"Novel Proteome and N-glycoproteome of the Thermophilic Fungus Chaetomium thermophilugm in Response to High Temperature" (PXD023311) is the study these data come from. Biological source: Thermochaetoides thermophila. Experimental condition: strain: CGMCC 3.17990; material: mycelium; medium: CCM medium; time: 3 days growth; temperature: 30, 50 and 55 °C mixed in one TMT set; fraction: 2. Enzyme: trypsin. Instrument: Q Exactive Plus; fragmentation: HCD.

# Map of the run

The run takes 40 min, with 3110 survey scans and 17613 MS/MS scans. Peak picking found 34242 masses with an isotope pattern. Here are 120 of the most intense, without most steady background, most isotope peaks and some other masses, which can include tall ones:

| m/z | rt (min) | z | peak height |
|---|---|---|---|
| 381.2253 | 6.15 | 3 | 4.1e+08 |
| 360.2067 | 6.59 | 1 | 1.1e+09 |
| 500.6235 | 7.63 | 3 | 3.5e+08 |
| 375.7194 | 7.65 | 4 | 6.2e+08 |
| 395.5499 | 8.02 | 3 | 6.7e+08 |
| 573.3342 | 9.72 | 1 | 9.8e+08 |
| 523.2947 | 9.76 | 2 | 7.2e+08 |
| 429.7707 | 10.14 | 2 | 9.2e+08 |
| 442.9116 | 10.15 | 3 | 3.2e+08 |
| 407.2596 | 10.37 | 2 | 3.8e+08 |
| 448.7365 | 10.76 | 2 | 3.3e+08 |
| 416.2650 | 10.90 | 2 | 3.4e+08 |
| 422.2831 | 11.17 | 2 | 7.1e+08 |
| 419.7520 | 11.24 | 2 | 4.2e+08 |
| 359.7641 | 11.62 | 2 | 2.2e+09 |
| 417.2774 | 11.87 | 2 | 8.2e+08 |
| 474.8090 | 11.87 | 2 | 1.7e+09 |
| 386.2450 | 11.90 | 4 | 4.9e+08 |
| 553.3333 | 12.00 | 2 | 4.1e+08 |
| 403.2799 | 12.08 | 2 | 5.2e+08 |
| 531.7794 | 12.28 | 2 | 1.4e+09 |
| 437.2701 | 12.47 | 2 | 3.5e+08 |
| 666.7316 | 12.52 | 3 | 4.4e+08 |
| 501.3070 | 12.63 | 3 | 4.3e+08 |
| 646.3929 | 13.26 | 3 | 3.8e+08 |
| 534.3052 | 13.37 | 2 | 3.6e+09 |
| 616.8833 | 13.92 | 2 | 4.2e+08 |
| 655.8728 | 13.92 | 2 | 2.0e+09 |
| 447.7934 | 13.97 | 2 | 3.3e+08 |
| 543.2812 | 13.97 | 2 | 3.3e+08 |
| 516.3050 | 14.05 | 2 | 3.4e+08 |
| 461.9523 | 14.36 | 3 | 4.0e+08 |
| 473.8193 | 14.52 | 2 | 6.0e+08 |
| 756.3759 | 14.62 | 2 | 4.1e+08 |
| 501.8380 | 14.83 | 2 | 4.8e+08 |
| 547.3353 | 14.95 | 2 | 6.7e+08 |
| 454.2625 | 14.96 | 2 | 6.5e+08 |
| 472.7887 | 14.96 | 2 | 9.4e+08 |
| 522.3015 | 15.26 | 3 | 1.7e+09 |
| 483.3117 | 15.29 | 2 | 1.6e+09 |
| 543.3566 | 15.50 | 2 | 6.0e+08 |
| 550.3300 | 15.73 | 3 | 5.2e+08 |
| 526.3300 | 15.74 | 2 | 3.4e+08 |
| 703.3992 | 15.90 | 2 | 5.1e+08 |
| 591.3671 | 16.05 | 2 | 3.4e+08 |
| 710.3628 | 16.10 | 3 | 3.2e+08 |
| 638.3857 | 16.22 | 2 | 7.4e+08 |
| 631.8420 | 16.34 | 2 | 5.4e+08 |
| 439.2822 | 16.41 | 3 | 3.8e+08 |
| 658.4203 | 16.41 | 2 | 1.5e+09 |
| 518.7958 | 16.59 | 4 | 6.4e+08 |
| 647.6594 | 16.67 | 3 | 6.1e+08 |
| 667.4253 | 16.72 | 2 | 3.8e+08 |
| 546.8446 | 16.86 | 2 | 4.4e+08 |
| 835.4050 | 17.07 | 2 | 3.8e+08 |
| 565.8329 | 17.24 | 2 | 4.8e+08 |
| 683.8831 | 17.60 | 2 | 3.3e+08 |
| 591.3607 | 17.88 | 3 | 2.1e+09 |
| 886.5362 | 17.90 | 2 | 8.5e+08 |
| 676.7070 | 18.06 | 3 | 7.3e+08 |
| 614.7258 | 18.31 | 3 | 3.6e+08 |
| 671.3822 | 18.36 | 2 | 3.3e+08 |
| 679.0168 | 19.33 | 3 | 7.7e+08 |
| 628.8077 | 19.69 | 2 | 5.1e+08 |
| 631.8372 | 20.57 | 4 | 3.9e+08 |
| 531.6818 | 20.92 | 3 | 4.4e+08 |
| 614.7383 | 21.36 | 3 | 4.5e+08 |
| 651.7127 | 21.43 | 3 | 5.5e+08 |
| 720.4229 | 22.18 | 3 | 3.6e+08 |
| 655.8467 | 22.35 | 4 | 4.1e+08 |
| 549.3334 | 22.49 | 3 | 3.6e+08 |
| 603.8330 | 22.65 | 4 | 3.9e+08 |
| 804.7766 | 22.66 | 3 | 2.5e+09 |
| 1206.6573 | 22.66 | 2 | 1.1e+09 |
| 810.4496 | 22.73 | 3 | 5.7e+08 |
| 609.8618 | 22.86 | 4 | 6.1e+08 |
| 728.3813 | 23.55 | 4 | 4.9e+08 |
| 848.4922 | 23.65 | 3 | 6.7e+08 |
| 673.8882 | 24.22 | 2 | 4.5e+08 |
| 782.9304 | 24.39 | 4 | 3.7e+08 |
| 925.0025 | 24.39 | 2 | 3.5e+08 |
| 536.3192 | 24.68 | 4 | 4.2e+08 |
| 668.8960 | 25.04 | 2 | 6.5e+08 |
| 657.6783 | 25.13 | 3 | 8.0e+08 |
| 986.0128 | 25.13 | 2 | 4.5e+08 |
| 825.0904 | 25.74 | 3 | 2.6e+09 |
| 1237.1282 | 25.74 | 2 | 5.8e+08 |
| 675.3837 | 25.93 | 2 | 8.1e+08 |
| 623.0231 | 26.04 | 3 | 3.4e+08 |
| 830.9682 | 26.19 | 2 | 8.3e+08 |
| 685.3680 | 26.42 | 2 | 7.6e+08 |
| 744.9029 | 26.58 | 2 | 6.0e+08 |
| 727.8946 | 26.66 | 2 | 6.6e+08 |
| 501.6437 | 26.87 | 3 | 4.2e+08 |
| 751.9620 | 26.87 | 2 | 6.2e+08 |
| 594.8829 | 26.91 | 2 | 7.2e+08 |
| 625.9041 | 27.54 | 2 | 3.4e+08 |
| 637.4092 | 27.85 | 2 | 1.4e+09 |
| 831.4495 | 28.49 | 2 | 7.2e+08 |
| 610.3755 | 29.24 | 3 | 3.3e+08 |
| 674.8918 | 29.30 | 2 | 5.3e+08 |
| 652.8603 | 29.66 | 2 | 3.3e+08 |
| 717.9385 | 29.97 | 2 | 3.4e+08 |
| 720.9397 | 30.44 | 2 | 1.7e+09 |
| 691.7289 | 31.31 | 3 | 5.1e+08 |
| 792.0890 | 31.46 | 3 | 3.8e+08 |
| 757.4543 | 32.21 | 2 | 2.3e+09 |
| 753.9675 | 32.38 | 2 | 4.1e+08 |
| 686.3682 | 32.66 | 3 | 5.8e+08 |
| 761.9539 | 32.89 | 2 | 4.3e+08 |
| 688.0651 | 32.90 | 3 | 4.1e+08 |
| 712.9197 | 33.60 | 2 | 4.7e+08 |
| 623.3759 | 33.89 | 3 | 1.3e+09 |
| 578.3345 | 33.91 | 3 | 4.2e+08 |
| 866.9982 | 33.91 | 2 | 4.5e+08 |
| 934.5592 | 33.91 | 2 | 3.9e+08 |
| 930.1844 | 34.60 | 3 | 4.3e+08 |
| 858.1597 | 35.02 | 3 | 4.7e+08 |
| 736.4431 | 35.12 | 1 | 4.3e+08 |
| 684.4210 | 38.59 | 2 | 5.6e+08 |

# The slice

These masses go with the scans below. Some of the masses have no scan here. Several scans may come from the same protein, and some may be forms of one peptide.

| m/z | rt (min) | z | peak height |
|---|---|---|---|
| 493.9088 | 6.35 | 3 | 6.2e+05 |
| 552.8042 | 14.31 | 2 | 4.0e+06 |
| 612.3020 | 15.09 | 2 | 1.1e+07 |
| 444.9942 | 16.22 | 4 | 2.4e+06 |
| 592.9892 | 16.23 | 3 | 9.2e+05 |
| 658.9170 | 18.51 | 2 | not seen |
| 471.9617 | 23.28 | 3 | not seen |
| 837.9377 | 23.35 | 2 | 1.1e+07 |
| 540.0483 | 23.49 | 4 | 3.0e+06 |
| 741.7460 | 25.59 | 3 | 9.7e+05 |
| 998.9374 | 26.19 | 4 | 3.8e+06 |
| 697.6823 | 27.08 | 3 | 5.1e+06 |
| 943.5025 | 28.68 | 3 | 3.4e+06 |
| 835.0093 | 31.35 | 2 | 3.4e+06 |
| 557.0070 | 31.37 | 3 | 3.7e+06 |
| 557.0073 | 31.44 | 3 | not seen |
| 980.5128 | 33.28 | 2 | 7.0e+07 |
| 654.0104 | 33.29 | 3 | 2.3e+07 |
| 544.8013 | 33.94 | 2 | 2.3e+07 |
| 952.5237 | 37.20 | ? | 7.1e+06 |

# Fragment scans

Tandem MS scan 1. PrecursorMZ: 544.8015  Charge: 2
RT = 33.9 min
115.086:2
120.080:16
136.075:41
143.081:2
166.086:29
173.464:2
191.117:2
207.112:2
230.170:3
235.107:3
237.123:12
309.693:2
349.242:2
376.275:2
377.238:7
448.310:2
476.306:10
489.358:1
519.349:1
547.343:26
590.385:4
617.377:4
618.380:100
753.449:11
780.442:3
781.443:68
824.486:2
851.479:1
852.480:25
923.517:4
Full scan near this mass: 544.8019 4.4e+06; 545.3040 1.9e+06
Matched peaks: y1 +F at 166.086 | y2 +A at 237.123 | b1 +(tmt)-F at 377.238 | b2 +V at 476.306 | b3 +A at 547.343 | b4 +A at 618.380 | b5 +Y at 781.443 | b6 +A at 852.480 | b7 +A at 923.517 | a1 at 349.242 | a2 at 448.310 | a3 at 519.349 | a4 at 590.385 | a5 at 753.449 | a6 at 824.486 | internal AA-CO at 115.086 | internal AA at 143.081 | internal AY-CO at 207.112 | internal AY at 235.107 | immonium F at 120.080 | immonium Y at 136.075 | intact tag at 230.170
Peptide matches:
* (tmt)-FVAAYAAF - very high
Protein: 40S ribosomal protein S19-like protein (CTHT_0071200, G0SFK8, Chaetomium thermophilum)

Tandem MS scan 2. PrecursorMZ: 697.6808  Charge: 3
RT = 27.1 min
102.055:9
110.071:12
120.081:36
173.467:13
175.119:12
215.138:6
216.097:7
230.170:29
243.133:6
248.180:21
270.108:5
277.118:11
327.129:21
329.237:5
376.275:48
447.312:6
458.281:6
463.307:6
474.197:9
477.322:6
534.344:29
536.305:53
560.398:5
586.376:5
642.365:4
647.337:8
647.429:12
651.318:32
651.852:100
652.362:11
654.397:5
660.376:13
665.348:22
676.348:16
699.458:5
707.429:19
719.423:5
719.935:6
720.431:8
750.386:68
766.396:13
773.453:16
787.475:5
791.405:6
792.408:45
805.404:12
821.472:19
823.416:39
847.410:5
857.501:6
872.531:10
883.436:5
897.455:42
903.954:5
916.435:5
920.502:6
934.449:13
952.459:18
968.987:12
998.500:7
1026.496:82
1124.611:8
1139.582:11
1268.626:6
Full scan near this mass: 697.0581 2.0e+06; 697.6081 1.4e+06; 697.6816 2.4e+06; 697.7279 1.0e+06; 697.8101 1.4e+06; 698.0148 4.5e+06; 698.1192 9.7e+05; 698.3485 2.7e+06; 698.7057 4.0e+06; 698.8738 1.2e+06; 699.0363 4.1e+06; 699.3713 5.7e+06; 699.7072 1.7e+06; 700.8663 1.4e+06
Matched peaks: y1 +K(tmt) at 376.275 | y2 +C(cam) at 536.305 | y3 +E at 665.348 | y4 +T at 766.396 | y5 +G at 823.416 | y6 +E at 952.459 | b3 +(tmt)-YEE at 651.318 | b4 +V at 750.386 | b5 +F at 897.455 | b6 +E at 1026.496 | b7 +I at 1139.582 | b8 +E at 1268.626 | y3-H2O at 647.337 | y5-H2O at 805.404 | y6-H2O at 934.449 | a6 at 998.500 | internal EI-CO at 215.138 | internal EI at 243.133 | internal FE at 277.118 | immonium E at 102.055 | immonium F at 120.081 | intact tag at 230.170
Peptide matches:
* (tmt)-YEEVFEIEGTEC(cam)K(tmt) - very high
Protein: Isoleucine--tRNA ligase, mitochondrial (CTHT_0073700, G0SHX4, Chaetomium thermophilum)

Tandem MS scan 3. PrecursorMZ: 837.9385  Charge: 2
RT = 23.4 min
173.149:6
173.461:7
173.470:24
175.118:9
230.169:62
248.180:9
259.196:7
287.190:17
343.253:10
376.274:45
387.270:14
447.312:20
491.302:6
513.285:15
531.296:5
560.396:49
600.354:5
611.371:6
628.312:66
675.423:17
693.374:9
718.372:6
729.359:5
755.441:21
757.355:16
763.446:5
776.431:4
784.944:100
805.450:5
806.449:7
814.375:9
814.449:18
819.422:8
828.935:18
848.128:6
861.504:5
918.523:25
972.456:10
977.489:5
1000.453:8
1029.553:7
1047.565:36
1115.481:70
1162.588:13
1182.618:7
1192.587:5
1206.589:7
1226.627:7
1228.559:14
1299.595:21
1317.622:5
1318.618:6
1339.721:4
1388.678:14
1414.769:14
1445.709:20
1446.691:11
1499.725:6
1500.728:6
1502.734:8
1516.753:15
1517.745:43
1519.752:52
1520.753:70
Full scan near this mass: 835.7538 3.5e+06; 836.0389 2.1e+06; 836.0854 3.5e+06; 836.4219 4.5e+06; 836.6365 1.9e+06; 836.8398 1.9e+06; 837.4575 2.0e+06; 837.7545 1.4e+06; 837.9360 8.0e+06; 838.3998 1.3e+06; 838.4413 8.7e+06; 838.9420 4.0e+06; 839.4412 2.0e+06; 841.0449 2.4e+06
Matched peaks: y1 +K(tmt) at 376.274 | y2 +A at 447.312 | y3 +L at 560.396 | y4 +D at 675.423 | y5 +W at 861.504 | y6 +G at 918.523 | y7 +E at 1047.565 | y8 +D at 1162.588 | y10 +PE at 1388.678 | b1 +(tmt)-G at 287.190 | b3 +PE at 513.285 | b4 +D at 628.312 | b5 +E at 757.355 | b6 +G at 814.375 | b7 +W at 1000.453 | b8 +D at 1115.481 | b9 +L at 1228.559 | b10 +A at 1299.595 | y7-H2O at 1029.553 | a1 at 259.196 | a5 at 729.359 | a7 at 972.456 | precursor-H2O++ at 828.935 | intact tag at 230.169
Peptide matches:
* (tmt)-GPEDEGWDLAK(tmt) - very high
Protein: Uncharacterized protein (CTHT_0062300, G0SE38, Chaetomium thermophilum)

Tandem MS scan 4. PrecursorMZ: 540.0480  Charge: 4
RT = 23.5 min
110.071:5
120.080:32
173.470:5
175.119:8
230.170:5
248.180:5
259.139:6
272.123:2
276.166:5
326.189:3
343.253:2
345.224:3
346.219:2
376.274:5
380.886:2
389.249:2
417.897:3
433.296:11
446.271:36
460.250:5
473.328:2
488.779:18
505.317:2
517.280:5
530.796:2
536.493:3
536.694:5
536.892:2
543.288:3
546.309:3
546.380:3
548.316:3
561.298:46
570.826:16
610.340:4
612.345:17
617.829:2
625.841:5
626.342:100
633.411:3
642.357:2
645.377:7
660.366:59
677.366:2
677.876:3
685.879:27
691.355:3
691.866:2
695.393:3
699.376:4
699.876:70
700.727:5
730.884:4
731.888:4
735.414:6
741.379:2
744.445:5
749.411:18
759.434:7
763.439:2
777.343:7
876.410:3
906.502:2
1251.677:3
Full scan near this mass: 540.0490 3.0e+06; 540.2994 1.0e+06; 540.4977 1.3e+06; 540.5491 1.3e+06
Matched peaks: y1 +R at 175.119 | y2 +T at 276.166 | y3 +I at 389.249 | y4 +G at 446.271 | y5 +D at 561.298 | y6 +V at 660.366 | y7 +V at 759.434 | y8 +F at 906.502 | b1 +(tmt)-L at 343.253 | b6++ at 488.779 | b6+++ at 326.189 | b8 +FQ at 1251.677 | b8++ at 626.342 | b8+++ at 417.897 | b9++ +F at 699.876 | b10++ +V at 749.411 | y2-NH3 at 259.139 | y5-H2O at 543.288 | y6-H2O at 642.357 | b8-NH3++ at 617.829 | internal VDG at 272.123 | immonium H at 110.071 | immonium F at 120.080 | intact tag at 230.170
Peptide matches:
* (tmt)-LHRPQDFQFVVDGITR - very high
Protein: High-temperature-induced dauer-formation protein (CTHT_0028520, G0S7R2, Chaetomium thermophilum)

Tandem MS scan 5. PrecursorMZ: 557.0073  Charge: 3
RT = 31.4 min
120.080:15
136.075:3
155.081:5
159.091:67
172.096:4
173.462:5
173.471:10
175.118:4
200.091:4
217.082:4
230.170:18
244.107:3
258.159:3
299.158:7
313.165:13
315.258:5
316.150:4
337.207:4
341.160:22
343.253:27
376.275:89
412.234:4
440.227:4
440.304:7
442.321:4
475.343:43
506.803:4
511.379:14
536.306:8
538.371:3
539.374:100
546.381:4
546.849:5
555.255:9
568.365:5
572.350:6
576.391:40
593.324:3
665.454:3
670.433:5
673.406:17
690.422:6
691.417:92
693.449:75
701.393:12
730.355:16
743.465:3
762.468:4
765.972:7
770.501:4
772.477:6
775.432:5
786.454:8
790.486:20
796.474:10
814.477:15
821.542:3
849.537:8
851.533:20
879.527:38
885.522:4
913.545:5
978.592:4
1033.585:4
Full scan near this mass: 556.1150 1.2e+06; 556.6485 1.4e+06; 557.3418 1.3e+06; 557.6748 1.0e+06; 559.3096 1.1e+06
Matched peaks: y1 +K(tmt) at 376.275 | y2 +V at 475.343 | y3 +T at 576.391 | y4 +D at 691.417 | y5 +V at 790.486 | y7 +GW at 1033.585 | b1 +(tmt)-L at 343.253 | b2 +P at 440.304 | b3 +V at 539.374 | b5 +PG at 693.449 | b6 +W at 879.527 | b7 +V at 978.592 | y4-H2O at 673.406 | y4-H2O++ at 337.207 | y5-H2O at 772.477 | a1 at 315.258 | a3 at 511.379 | a5 at 665.454 | a6 at 851.533 | internal PG at 155.081 | internal DT at 217.082 | internal GW at 244.107 | internal VDT at 316.150 | internal PGW at 341.160 | internal VPGW at 440.227 | internal PGWVD at 555.255 | immonium W at 159.091 | intact tag at 230.170
Peptide matches:
* (tmt)-LPVPGWVDTVK(tmt) - very high
Protein: 40S ribosomal protein S19-like protein (CTHT_0071200, G0SFK8, Chaetomium thermophilum)

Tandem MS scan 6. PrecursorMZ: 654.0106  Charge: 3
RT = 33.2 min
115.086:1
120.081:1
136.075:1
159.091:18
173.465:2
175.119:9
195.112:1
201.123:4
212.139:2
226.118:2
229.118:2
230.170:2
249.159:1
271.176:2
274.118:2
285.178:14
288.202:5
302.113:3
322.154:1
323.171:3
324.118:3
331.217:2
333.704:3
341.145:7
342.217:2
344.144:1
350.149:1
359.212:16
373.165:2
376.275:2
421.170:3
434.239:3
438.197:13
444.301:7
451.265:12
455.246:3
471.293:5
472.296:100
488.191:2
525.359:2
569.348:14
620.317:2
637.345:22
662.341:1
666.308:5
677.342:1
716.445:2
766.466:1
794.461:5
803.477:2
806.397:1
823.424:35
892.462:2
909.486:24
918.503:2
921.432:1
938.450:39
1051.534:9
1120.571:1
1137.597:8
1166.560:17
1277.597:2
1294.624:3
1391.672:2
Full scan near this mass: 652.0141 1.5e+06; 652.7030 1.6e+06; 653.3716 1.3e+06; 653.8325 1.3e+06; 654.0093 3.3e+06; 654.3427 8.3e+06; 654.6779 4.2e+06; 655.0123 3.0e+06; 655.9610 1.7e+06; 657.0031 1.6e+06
Matched peaks: y1 +R at 175.119 | y2 +I at 288.202 | y3 +Y at 451.265 | y4 +W at 637.345 | y5 +W at 823.424 | y6 +D at 938.450 | y7 +I at 1051.534 | y8 +D at 1166.560 | y9 +Q at 1294.624 | y10 +P at 1391.672 | b1 +(tmt)-E at 359.212 | b2 +L at 472.296 | b3 +P at 569.348 | b5 +PQ at 794.461 | b6 +D at 909.486 | b8 +ID at 1137.597 | y2-NH3 at 271.176 | y3-NH3 at 434.239 | y4-NH3 at 620.317 | y5-NH3 at 806.397 | y6-NH3 at 921.432 | y9-NH3 at 1277.597 | b6-NH3 at 892.462 | b8-NH3 at 1120.571 | a1 at 331.217 | a2 at 444.301 | a5 at 766.466 | internal PP at 195.112 | internal DI-CO at 201.123 | internal PQ at 226.118 | internal DI at 229.118 | internal DW-CO at 274.118 | internal DW at 302.113 | internal WY-CO at 322.154 | internal PPQ at 323.171 | internal PQD at 341.145 | internal DID at 344.144 | internal WY at 350.149 | internal WW at 373.165 | internal PPQD at 438.197 | internal DWW at 488.191 | internal PPQDID at 666.308 | immonium Y at 136.075 | immonium W at 159.091 | intact tag at 230.170
Peptide matches:
* (tmt)-ELPPQDIDWWYIR - very high
Protein: 40S ribosomal protein S19-like protein (CTHT_0071200, G0SFK8, Chaetomium thermophilum)

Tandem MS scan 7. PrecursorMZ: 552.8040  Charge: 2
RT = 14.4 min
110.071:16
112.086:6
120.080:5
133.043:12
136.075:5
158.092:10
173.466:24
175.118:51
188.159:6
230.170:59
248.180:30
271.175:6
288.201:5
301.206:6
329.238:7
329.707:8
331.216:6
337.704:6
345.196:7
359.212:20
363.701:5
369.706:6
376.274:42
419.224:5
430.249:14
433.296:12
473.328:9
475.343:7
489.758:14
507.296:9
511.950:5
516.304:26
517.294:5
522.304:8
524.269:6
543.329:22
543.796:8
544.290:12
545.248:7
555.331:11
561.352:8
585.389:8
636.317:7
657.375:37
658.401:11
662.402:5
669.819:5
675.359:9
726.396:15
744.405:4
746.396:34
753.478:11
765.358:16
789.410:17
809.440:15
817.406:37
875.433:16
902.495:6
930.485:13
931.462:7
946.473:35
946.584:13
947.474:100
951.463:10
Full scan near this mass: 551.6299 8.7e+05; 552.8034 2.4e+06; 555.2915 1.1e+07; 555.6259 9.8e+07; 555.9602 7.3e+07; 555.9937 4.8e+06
Matched peaks: y1 +R at 175.118 | y2 +I at 288.201 | y5 +LNC(cam) at 675.359 | y6 +A at 746.396 | b1 +(tmt)-E at 359.212 | b2 +A at 430.249 | b3 +L at 543.329 | b4 +N at 657.375 | b5 +C(cam) at 817.406 | b6 +I at 930.485 | y1-NH3 at 158.092 | y2-NH3 at 271.175 | y4-NH3 at 545.248 | a1 at 331.216 | a5 at 789.410 | a6 at 902.495 | precursor-H2O++ at 543.796 | precursor-NH3++ at 544.290 | immonium R-NH3 at 112.086 | immonium C(cam) at 133.043 | intact tag at 230.170
Peptide matches:
* (tmt)-EALNC(cam)IR - very high
Protein: High-temperature-induced dauer-formation protein (CTHT_0028520, G0S7R2, Chaetomium thermophilum)

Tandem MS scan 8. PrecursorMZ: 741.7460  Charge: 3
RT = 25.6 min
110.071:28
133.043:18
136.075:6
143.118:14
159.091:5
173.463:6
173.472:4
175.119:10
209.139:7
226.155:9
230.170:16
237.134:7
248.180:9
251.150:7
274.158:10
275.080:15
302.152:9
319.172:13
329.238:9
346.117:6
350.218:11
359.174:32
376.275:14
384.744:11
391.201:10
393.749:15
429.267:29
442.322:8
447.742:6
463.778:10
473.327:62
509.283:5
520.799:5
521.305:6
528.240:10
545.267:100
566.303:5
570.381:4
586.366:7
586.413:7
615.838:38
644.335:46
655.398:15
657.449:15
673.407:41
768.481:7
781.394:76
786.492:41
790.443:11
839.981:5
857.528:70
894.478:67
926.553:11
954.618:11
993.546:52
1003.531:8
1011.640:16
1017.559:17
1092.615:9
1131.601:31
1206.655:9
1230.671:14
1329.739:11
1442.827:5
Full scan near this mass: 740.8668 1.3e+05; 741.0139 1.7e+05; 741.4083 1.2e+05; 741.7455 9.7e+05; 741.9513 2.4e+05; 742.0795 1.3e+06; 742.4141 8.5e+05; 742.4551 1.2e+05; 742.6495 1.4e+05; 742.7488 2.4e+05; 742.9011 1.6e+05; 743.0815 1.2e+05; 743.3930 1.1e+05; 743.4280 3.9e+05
Matched peaks: y1 +R at 175.119 | y3 +GS at 319.172 | y5 +PE at 545.267 | y6 +V at 644.335 | y7 +H at 781.394 | y7++ at 391.201 | y8 +L at 894.478 | y8++ at 447.742 | y9 +V at 993.546 | y10 +V at 1092.615 | y11 +N at 1206.655 | b1 +(tmt)-V at 329.238 | b2 +L at 442.322 | b5 +GSS at 673.407 | b6 +L at 786.492 | b7 +A at 857.528 | b8 +C(cam) at 1017.559 | b9 +N at 1131.601 | b10 +V at 1230.671 | b11 +V at 1329.739 | b12 +L at 1442.827 | b13++ +H at 790.443 | b14++ +V at 839.981 | y5-NH3 at 528.240 | b5-H2O at 655.398 | b6-H2O at 768.481 | internal HV-CO at 209.139 | internal HV at 237.134 | internal LH at 251.150 | internal C(cam)N at 275.080 | internal AC(cam)N at 346.117 | internal VLH at 350.218 | immonium H at 110.071 | immonium C(cam) at 133.043 | intact tag at 230.170
Peptide matches:
* (tmt)-VLGSSLAC(cam)NVVLHVPEGSR - high
Protein: Isoleucine--tRNA ligase, mitochondrial (CTHT_0073700, G0SHX4, Chaetomium thermophilum)

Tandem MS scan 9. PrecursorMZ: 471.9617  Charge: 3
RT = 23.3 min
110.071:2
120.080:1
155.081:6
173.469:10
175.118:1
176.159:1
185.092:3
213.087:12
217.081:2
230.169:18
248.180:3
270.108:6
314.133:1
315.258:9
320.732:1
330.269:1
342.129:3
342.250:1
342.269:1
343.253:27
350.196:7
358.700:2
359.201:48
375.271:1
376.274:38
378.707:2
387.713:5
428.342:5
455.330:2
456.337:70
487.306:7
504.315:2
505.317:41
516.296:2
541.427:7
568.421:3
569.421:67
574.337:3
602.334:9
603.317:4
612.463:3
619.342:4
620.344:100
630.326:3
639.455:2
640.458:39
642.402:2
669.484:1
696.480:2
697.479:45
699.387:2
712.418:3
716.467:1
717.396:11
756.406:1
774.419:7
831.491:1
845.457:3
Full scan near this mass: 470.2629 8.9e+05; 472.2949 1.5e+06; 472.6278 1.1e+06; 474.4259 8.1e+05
Matched peaks: y1 +K(tmt) at 376.274 | y2 +E at 505.317 | y3 +N(deam) at 620.344 | y4 +P at 717.396 | y4++ at 359.201 | y5 +G at 774.419 | y5++ at 387.713 | y6 +A at 845.457 | b1 +(tmt)-I at 343.253 | b2 +L at 456.337 | b3 +I at 569.421 | b4 +A at 640.458 | b5 +G at 697.479 | y2-H2O at 487.306 | y3-H2O at 602.334 | y3-NH3 at 603.317 | y4-H2O at 699.387 | y4-H2O++ at 350.196 | y5-H2O at 756.406 | y5-H2O++ at 378.707 | a1 at 315.258 | a2 at 428.342 | a3 at 541.427 | a4 at 612.463 | a5 at 669.484 | internal GP at 155.081 | internal PN(deam)-CO at 185.092 | internal PN(deam) at 213.087 | internal GPN(deam) at 270.108 | internal PN(deam)E at 342.129 | intact tag at 230.169
Peptide matches:
* (tmt)-ILIAGPN(deam)EK(tmt) - very high
Protein: L-arabinitol 4-dehydrogenase (CTHT_0073860, G0SHY8, Chaetomium thermophilum)

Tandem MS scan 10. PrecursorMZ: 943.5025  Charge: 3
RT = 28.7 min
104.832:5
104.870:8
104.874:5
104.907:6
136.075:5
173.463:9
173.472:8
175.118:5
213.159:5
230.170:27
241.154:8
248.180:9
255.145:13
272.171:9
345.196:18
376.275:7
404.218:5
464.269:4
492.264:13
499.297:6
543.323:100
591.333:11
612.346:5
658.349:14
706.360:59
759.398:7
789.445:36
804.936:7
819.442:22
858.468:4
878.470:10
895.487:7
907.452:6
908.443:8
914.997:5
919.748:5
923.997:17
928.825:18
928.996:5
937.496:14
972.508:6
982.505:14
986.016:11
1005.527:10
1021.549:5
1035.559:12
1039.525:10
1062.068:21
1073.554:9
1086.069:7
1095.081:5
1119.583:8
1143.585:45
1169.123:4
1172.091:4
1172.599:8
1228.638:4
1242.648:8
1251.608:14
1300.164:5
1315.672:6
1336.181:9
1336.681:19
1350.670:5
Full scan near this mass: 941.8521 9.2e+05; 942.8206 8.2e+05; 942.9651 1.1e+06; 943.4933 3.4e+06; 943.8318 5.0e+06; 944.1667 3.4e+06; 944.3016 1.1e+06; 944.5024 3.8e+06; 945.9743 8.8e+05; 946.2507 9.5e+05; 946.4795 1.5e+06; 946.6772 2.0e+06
Matched peaks: y1 +R at 175.118 | y2 +P at 272.171 | y5 +GIT at 543.323 | y6 +N(deam) at 658.349 | y7 +T at 759.398 | y8 +V at 858.468 | y9 +N at 972.508 | y10 +T at 1073.554 | y12++ +K(tmt)F at 789.445 | y14++ +PD at 895.487 | y15++ +G at 923.997 | y16++ +Y at 1005.527 | y17++ +I at 1062.068 | y18++ +D at 1119.583 | y19++ +V at 1169.123 | y20++ +F at 1242.648 | b1 +(tmt)-D at 345.196 | b2 +F at 492.264 | b3 +V at 591.333 | b4 +D at 706.360 | b5 +I at 819.442 | b6 +Y at 982.505 | b7 +G at 1039.525 | b9 +PD at 1251.608 | b10++ +K(tmt) at 804.936 | b11++ +F at 878.470 | b12++ +T at 928.996 | b13++ +N at 986.016 | b14++ +V at 1035.559 | b15++ +T at 1086.069 | b16++ +N(deam) at 1143.585 | b17++ +G at 1172.091 | b18++ +I at 1228.638 | y2-NH3 at 255.145 | y15-H2O++ at 914.997 | a2 at 464.269 | precursor-H2O+++ at 937.496 | immonium Y at 136.075 | intact tag at 230.170 | b17++ isotope at 1172.599
Peptide matches:
* (tmt)-DFVDIYGPDK(tmt)FTNVTN(deam)GITPR - very high
Protein: Alpha-1,4 glucan phosphorylase (CTHT_0039120, G0S3W5, Chaetomium thermophilum)

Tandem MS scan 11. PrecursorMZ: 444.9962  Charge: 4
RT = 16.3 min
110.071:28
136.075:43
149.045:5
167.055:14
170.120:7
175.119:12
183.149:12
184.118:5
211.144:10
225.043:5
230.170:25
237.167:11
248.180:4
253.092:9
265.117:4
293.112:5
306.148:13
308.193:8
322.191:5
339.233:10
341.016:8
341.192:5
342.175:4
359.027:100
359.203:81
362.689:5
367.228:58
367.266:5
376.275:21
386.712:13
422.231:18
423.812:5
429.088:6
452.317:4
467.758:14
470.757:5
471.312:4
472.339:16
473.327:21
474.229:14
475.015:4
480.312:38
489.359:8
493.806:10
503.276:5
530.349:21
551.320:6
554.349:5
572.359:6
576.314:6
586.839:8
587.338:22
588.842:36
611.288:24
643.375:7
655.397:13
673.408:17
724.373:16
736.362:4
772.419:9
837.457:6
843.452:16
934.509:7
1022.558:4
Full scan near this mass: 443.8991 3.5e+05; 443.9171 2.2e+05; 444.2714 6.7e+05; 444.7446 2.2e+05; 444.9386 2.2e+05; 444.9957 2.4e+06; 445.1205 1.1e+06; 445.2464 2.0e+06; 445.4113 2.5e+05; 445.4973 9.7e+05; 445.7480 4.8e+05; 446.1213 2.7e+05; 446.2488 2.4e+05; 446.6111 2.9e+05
Matched peaks: y1 +R at 175.119 | y3 +PS at 359.203 | y4 +D at 474.229 | y5 +H at 611.288 | y5++ at 306.148 | y6 +L at 724.373 | y6++ at 362.689 | y7 +L at 837.457 | y8 +P at 934.509 | y8++ at 467.758 | y9++ +A at 503.276 | b1 +(tmt)-H at 367.228 | b1++ at 184.118 | b2 +L at 480.312 | b3 +Y at 643.375 | b3++ at 322.191 | b4 +E at 772.419 | b4++ at 386.712 | b5 +A at 843.452 | b5++ at 422.231 | b6++ +P at 470.757 | y3-H2O at 341.192 | y3-NH3 at 342.175 | a1 at 339.233 | a2 at 452.317 | internal PL-CO at 183.149 | internal PL at 211.144 | internal HD at 253.092 | internal YE-CO at 265.117 | internal YE at 293.112 | internal PLLHD at 576.314 | immonium H at 110.071 | immonium Y at 136.075 | intact tag at 230.170
Peptide matches:
* (tmt)-HLYEAPLLHDPSR - very high
Protein: Isoleucine--tRNA ligase, mitochondrial (CTHT_0073700, G0SHX4, Chaetomium thermophilum)

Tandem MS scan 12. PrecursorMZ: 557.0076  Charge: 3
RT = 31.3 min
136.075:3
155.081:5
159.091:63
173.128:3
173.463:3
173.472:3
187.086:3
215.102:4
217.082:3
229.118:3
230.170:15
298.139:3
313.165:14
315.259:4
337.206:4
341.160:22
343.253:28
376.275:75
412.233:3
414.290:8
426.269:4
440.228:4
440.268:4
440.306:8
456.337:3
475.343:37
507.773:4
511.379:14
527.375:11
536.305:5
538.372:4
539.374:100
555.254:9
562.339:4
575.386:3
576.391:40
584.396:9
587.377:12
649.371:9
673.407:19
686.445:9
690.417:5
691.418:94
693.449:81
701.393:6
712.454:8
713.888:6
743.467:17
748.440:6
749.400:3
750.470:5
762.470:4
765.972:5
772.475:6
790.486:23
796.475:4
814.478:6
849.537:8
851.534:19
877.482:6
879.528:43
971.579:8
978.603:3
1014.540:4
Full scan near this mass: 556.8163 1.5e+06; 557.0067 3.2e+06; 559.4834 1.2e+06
Same precursor as scan 5 and at about the same time. Recurring here: that scan's b5, b6, b7, y1, y2, y3, y4 and y5.
Matched peaks: y1 +K(tmt) at 376.275 | y2 +V at 475.343 | y3 +T at 576.391 | y4 +D at 691.418 | y5 +V at 790.486 | b1 +(tmt)-L at 343.253 | b2 +P at 440.306 | b3 +V at 539.374 | b5 +PG at 693.449 | b6 +W at 879.528 | b7 +V at 978.603 | y4-H2O at 673.407 | y4-H2O++ at 337.206 | y5-H2O at 772.475 | a1 at 315.259 | a3 at 511.379 | a6 at 851.534 | internal PG at 155.081 | internal VD at 215.102 | internal DT at 217.082 | internal PGW at 341.160 | internal VPGW at 440.228 | internal PGWVD at 555.254 | immonium W at 159.091 | intact tag at 230.170
Peptide matches:
* (tmt)-LPVPGWVDTVK(tmt) - very high
Protein: 40S ribosomal protein S19-like protein (CTHT_0071200, G0SFK8, Chaetomium thermophilum)

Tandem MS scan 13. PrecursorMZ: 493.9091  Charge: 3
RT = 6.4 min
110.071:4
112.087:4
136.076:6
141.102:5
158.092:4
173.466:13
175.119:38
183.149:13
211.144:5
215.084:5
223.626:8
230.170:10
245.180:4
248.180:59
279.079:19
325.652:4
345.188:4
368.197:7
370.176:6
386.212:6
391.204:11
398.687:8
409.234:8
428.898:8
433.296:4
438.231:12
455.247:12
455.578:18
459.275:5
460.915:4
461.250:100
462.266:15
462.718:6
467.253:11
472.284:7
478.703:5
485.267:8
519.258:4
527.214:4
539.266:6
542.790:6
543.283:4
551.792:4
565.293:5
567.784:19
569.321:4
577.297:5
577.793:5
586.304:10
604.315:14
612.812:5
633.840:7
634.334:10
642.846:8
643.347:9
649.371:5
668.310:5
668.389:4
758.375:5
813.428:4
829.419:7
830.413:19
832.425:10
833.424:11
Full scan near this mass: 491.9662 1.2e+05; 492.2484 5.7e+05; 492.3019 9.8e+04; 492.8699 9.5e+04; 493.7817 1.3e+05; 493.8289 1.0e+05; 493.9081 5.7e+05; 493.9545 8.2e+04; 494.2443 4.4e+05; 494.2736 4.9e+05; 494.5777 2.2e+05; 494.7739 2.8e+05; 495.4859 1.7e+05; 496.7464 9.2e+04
Matched peaks: none made
Peptide matches: not identified

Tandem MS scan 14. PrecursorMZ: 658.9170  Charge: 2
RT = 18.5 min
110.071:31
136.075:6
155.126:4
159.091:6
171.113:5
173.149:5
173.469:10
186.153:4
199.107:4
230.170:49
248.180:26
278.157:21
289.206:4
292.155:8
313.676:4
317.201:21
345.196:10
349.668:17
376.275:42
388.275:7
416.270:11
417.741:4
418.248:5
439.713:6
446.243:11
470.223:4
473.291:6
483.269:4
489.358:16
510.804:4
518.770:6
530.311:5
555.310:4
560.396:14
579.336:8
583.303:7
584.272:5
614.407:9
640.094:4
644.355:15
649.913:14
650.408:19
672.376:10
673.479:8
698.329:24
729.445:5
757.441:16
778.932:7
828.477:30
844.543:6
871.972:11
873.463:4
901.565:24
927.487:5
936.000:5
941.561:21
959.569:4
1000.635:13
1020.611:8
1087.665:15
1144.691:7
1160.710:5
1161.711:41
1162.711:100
Matched peaks: y1 +K(tmt) at 376.275 | y2 +I at 489.358 | y3 +A at 560.396 | y4 +L at 673.479 | y6 +GN at 844.543 | y7 +G at 901.565 | y8 +V at 1000.635 | b1 +(tmt)-S at 317.201 | b2 +V at 416.270 | b3 +G at 473.291 | b4 +G at 530.311 | b5 +N at 644.355 | b6 +L at 757.441 | b7 +A at 828.477 | b8 +I at 941.561 | a1 at 289.206 | a2 at 388.275 | a6 at 729.445 | precursor-H2O++ at 649.913 | precursor-NH3++ at 650.408 | intact tag at 230.170
Peptide matches:
* (tmt)-SVGGNLAIK(tmt) - very high
Protein: DUF7143 domain-containing protein (CTHT_0019940, G0S373, Chaetomium thermophilum)

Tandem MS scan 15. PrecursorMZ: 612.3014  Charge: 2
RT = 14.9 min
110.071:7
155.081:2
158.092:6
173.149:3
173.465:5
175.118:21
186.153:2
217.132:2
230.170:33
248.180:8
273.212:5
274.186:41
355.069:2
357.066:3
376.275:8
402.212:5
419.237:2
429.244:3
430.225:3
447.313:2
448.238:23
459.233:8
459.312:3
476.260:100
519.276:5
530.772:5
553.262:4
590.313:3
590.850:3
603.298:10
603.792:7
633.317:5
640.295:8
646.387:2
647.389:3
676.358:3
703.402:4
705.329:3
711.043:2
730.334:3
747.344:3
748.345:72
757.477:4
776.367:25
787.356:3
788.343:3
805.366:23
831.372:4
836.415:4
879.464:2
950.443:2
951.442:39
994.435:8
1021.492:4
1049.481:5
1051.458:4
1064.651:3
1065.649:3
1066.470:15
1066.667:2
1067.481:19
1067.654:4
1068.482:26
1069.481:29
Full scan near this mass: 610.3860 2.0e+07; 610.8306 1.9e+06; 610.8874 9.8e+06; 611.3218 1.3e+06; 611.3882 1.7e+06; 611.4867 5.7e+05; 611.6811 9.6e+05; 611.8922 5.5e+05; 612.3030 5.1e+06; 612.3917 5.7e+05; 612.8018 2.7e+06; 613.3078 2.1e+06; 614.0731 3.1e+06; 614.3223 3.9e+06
Matched peaks: y1 +R at 175.118 | y3 +PF at 419.237 | y4 +G at 476.260 | y6 +ND at 705.329 | y7 +A at 776.367 | b1 +(tmt)-W(diox) at 448.238 | b2 +A at 519.276 | b3 +N at 633.317 | b4 +D at 748.345 | b5 +G at 805.366 | b7 +PF at 1049.481 | y1-NH3 at 158.092 | y3-NH3 at 402.212 | y4-NH3 at 459.233 | b4-H2O at 730.334 | b5-H2O at 787.356 | b5-NH3 at 788.343 | a7 at 1021.492 | precursor-H2O++ at 603.298 | precursor-NH3++ at 603.792 | internal GP at 155.081 | intact tag at 230.170
Peptide matches:
* (tmt)-W(diox)ANDGPFR - high
Protein: WSC domain-containing protein (CTHT_0037010, G0S7P0, Chaetomium thermophilum)

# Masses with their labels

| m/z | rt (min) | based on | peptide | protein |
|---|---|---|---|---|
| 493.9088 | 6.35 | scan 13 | unknown | - |
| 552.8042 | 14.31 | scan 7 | (tmt)-EALNC(cam)IR | High-temperature-induced dauer-formation protein (G0S7R2) |
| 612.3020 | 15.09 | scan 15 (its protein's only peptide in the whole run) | (tmt)-W(diox)ANDGPFR | WSC domain-containing protein (G0S7P0) (rests on one peptide) |
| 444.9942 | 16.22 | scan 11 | (tmt)-HLYEAPLLHDPSR | Isoleucine--tRNA ligase, mitochondrial (G0SHX4) |
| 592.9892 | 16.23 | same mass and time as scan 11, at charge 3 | (tmt)-HLYEAPLLHDPSR | Isoleucine--tRNA ligase, mitochondrial (G0SHX4) |
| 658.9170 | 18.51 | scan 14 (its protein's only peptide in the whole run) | (tmt)-SVGGNLAIK(tmt) | DUF7143 domain-containing protein (G0S373) (rests on one peptide) |
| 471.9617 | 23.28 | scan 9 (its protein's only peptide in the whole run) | (tmt)-ILIAGPN(deam)EK(tmt) | L-arabinitol 4-dehydrogenase (G0SHY8) (rests on one peptide) |
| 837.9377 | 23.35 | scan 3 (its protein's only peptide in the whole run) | (tmt)-GPEDEGWDLAK(tmt) | Uncharacterized protein (G0SE38) (rests on one peptide) |
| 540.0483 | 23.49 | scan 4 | (tmt)-LHRPQDFQFVVDGITR | High-temperature-induced dauer-formation protein (G0S7R2) |
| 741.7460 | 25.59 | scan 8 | (tmt)-VLGSSLAC(cam)NVVLHVPEGSR | Isoleucine--tRNA ligase, mitochondrial (G0SHX4) |
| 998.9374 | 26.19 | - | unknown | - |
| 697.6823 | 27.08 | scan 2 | (tmt)-YEEVFEIEGTEC(cam)K(tmt) | Isoleucine--tRNA ligase, mitochondrial (G0SHX4) |
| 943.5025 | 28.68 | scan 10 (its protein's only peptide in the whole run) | (tmt)-DFVDIYGPDK(tmt)FTNVTN(deam)GITPR | Alpha-1,4 glucan phosphorylase (G0S3W5) (rests on one peptide) |
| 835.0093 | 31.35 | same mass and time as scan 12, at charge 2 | (tmt)-LPVPGWVDTVK(tmt) | 40S ribosomal protein S19-like protein (G0SFK8) |
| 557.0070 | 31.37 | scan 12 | (tmt)-LPVPGWVDTVK(tmt) | 40S ribosomal protein S19-like protein (G0SFK8) |
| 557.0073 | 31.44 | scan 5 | (tmt)-LPVPGWVDTVK(tmt) | 40S ribosomal protein S19-like protein (G0SFK8) |
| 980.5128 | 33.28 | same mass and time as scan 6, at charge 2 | (tmt)-ELPPQDIDWWYIR | 40S ribosomal protein S19-like protein (G0SFK8) |
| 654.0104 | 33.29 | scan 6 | (tmt)-ELPPQDIDWWYIR | 40S ribosomal protein S19-like protein (G0SFK8) |
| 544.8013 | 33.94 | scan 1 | (tmt)-FVAAYAAF | 40S ribosomal protein S19-like protein (G0SFK8) |
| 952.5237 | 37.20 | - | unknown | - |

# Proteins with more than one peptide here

- Scans 1, 5, 6 and 12: 3 peptides of 40S ribosomal protein S19-like protein (CTHT_0071200, G0SFK8, Chaetomium thermophilum). These scans cover residues 15-22, 29-39 and 45-57 of its 153 residues.
- Scans 2, 8 and 11: 3 peptides of Isoleucine--tRNA ligase, mitochondrial (CTHT_0073700, G0SHX4, Chaetomium thermophilum). These scans cover residues 1224-1236, 1272-1290 and 1325-1337 of its 1375 residues.
- Scans 4 and 7: 2 peptides of High-temperature-induced dauer-formation protein (CTHT_0028520, G0S7R2, Chaetomium thermophilum). These scans cover residues 93-99 and 332-347 of its 947 residues.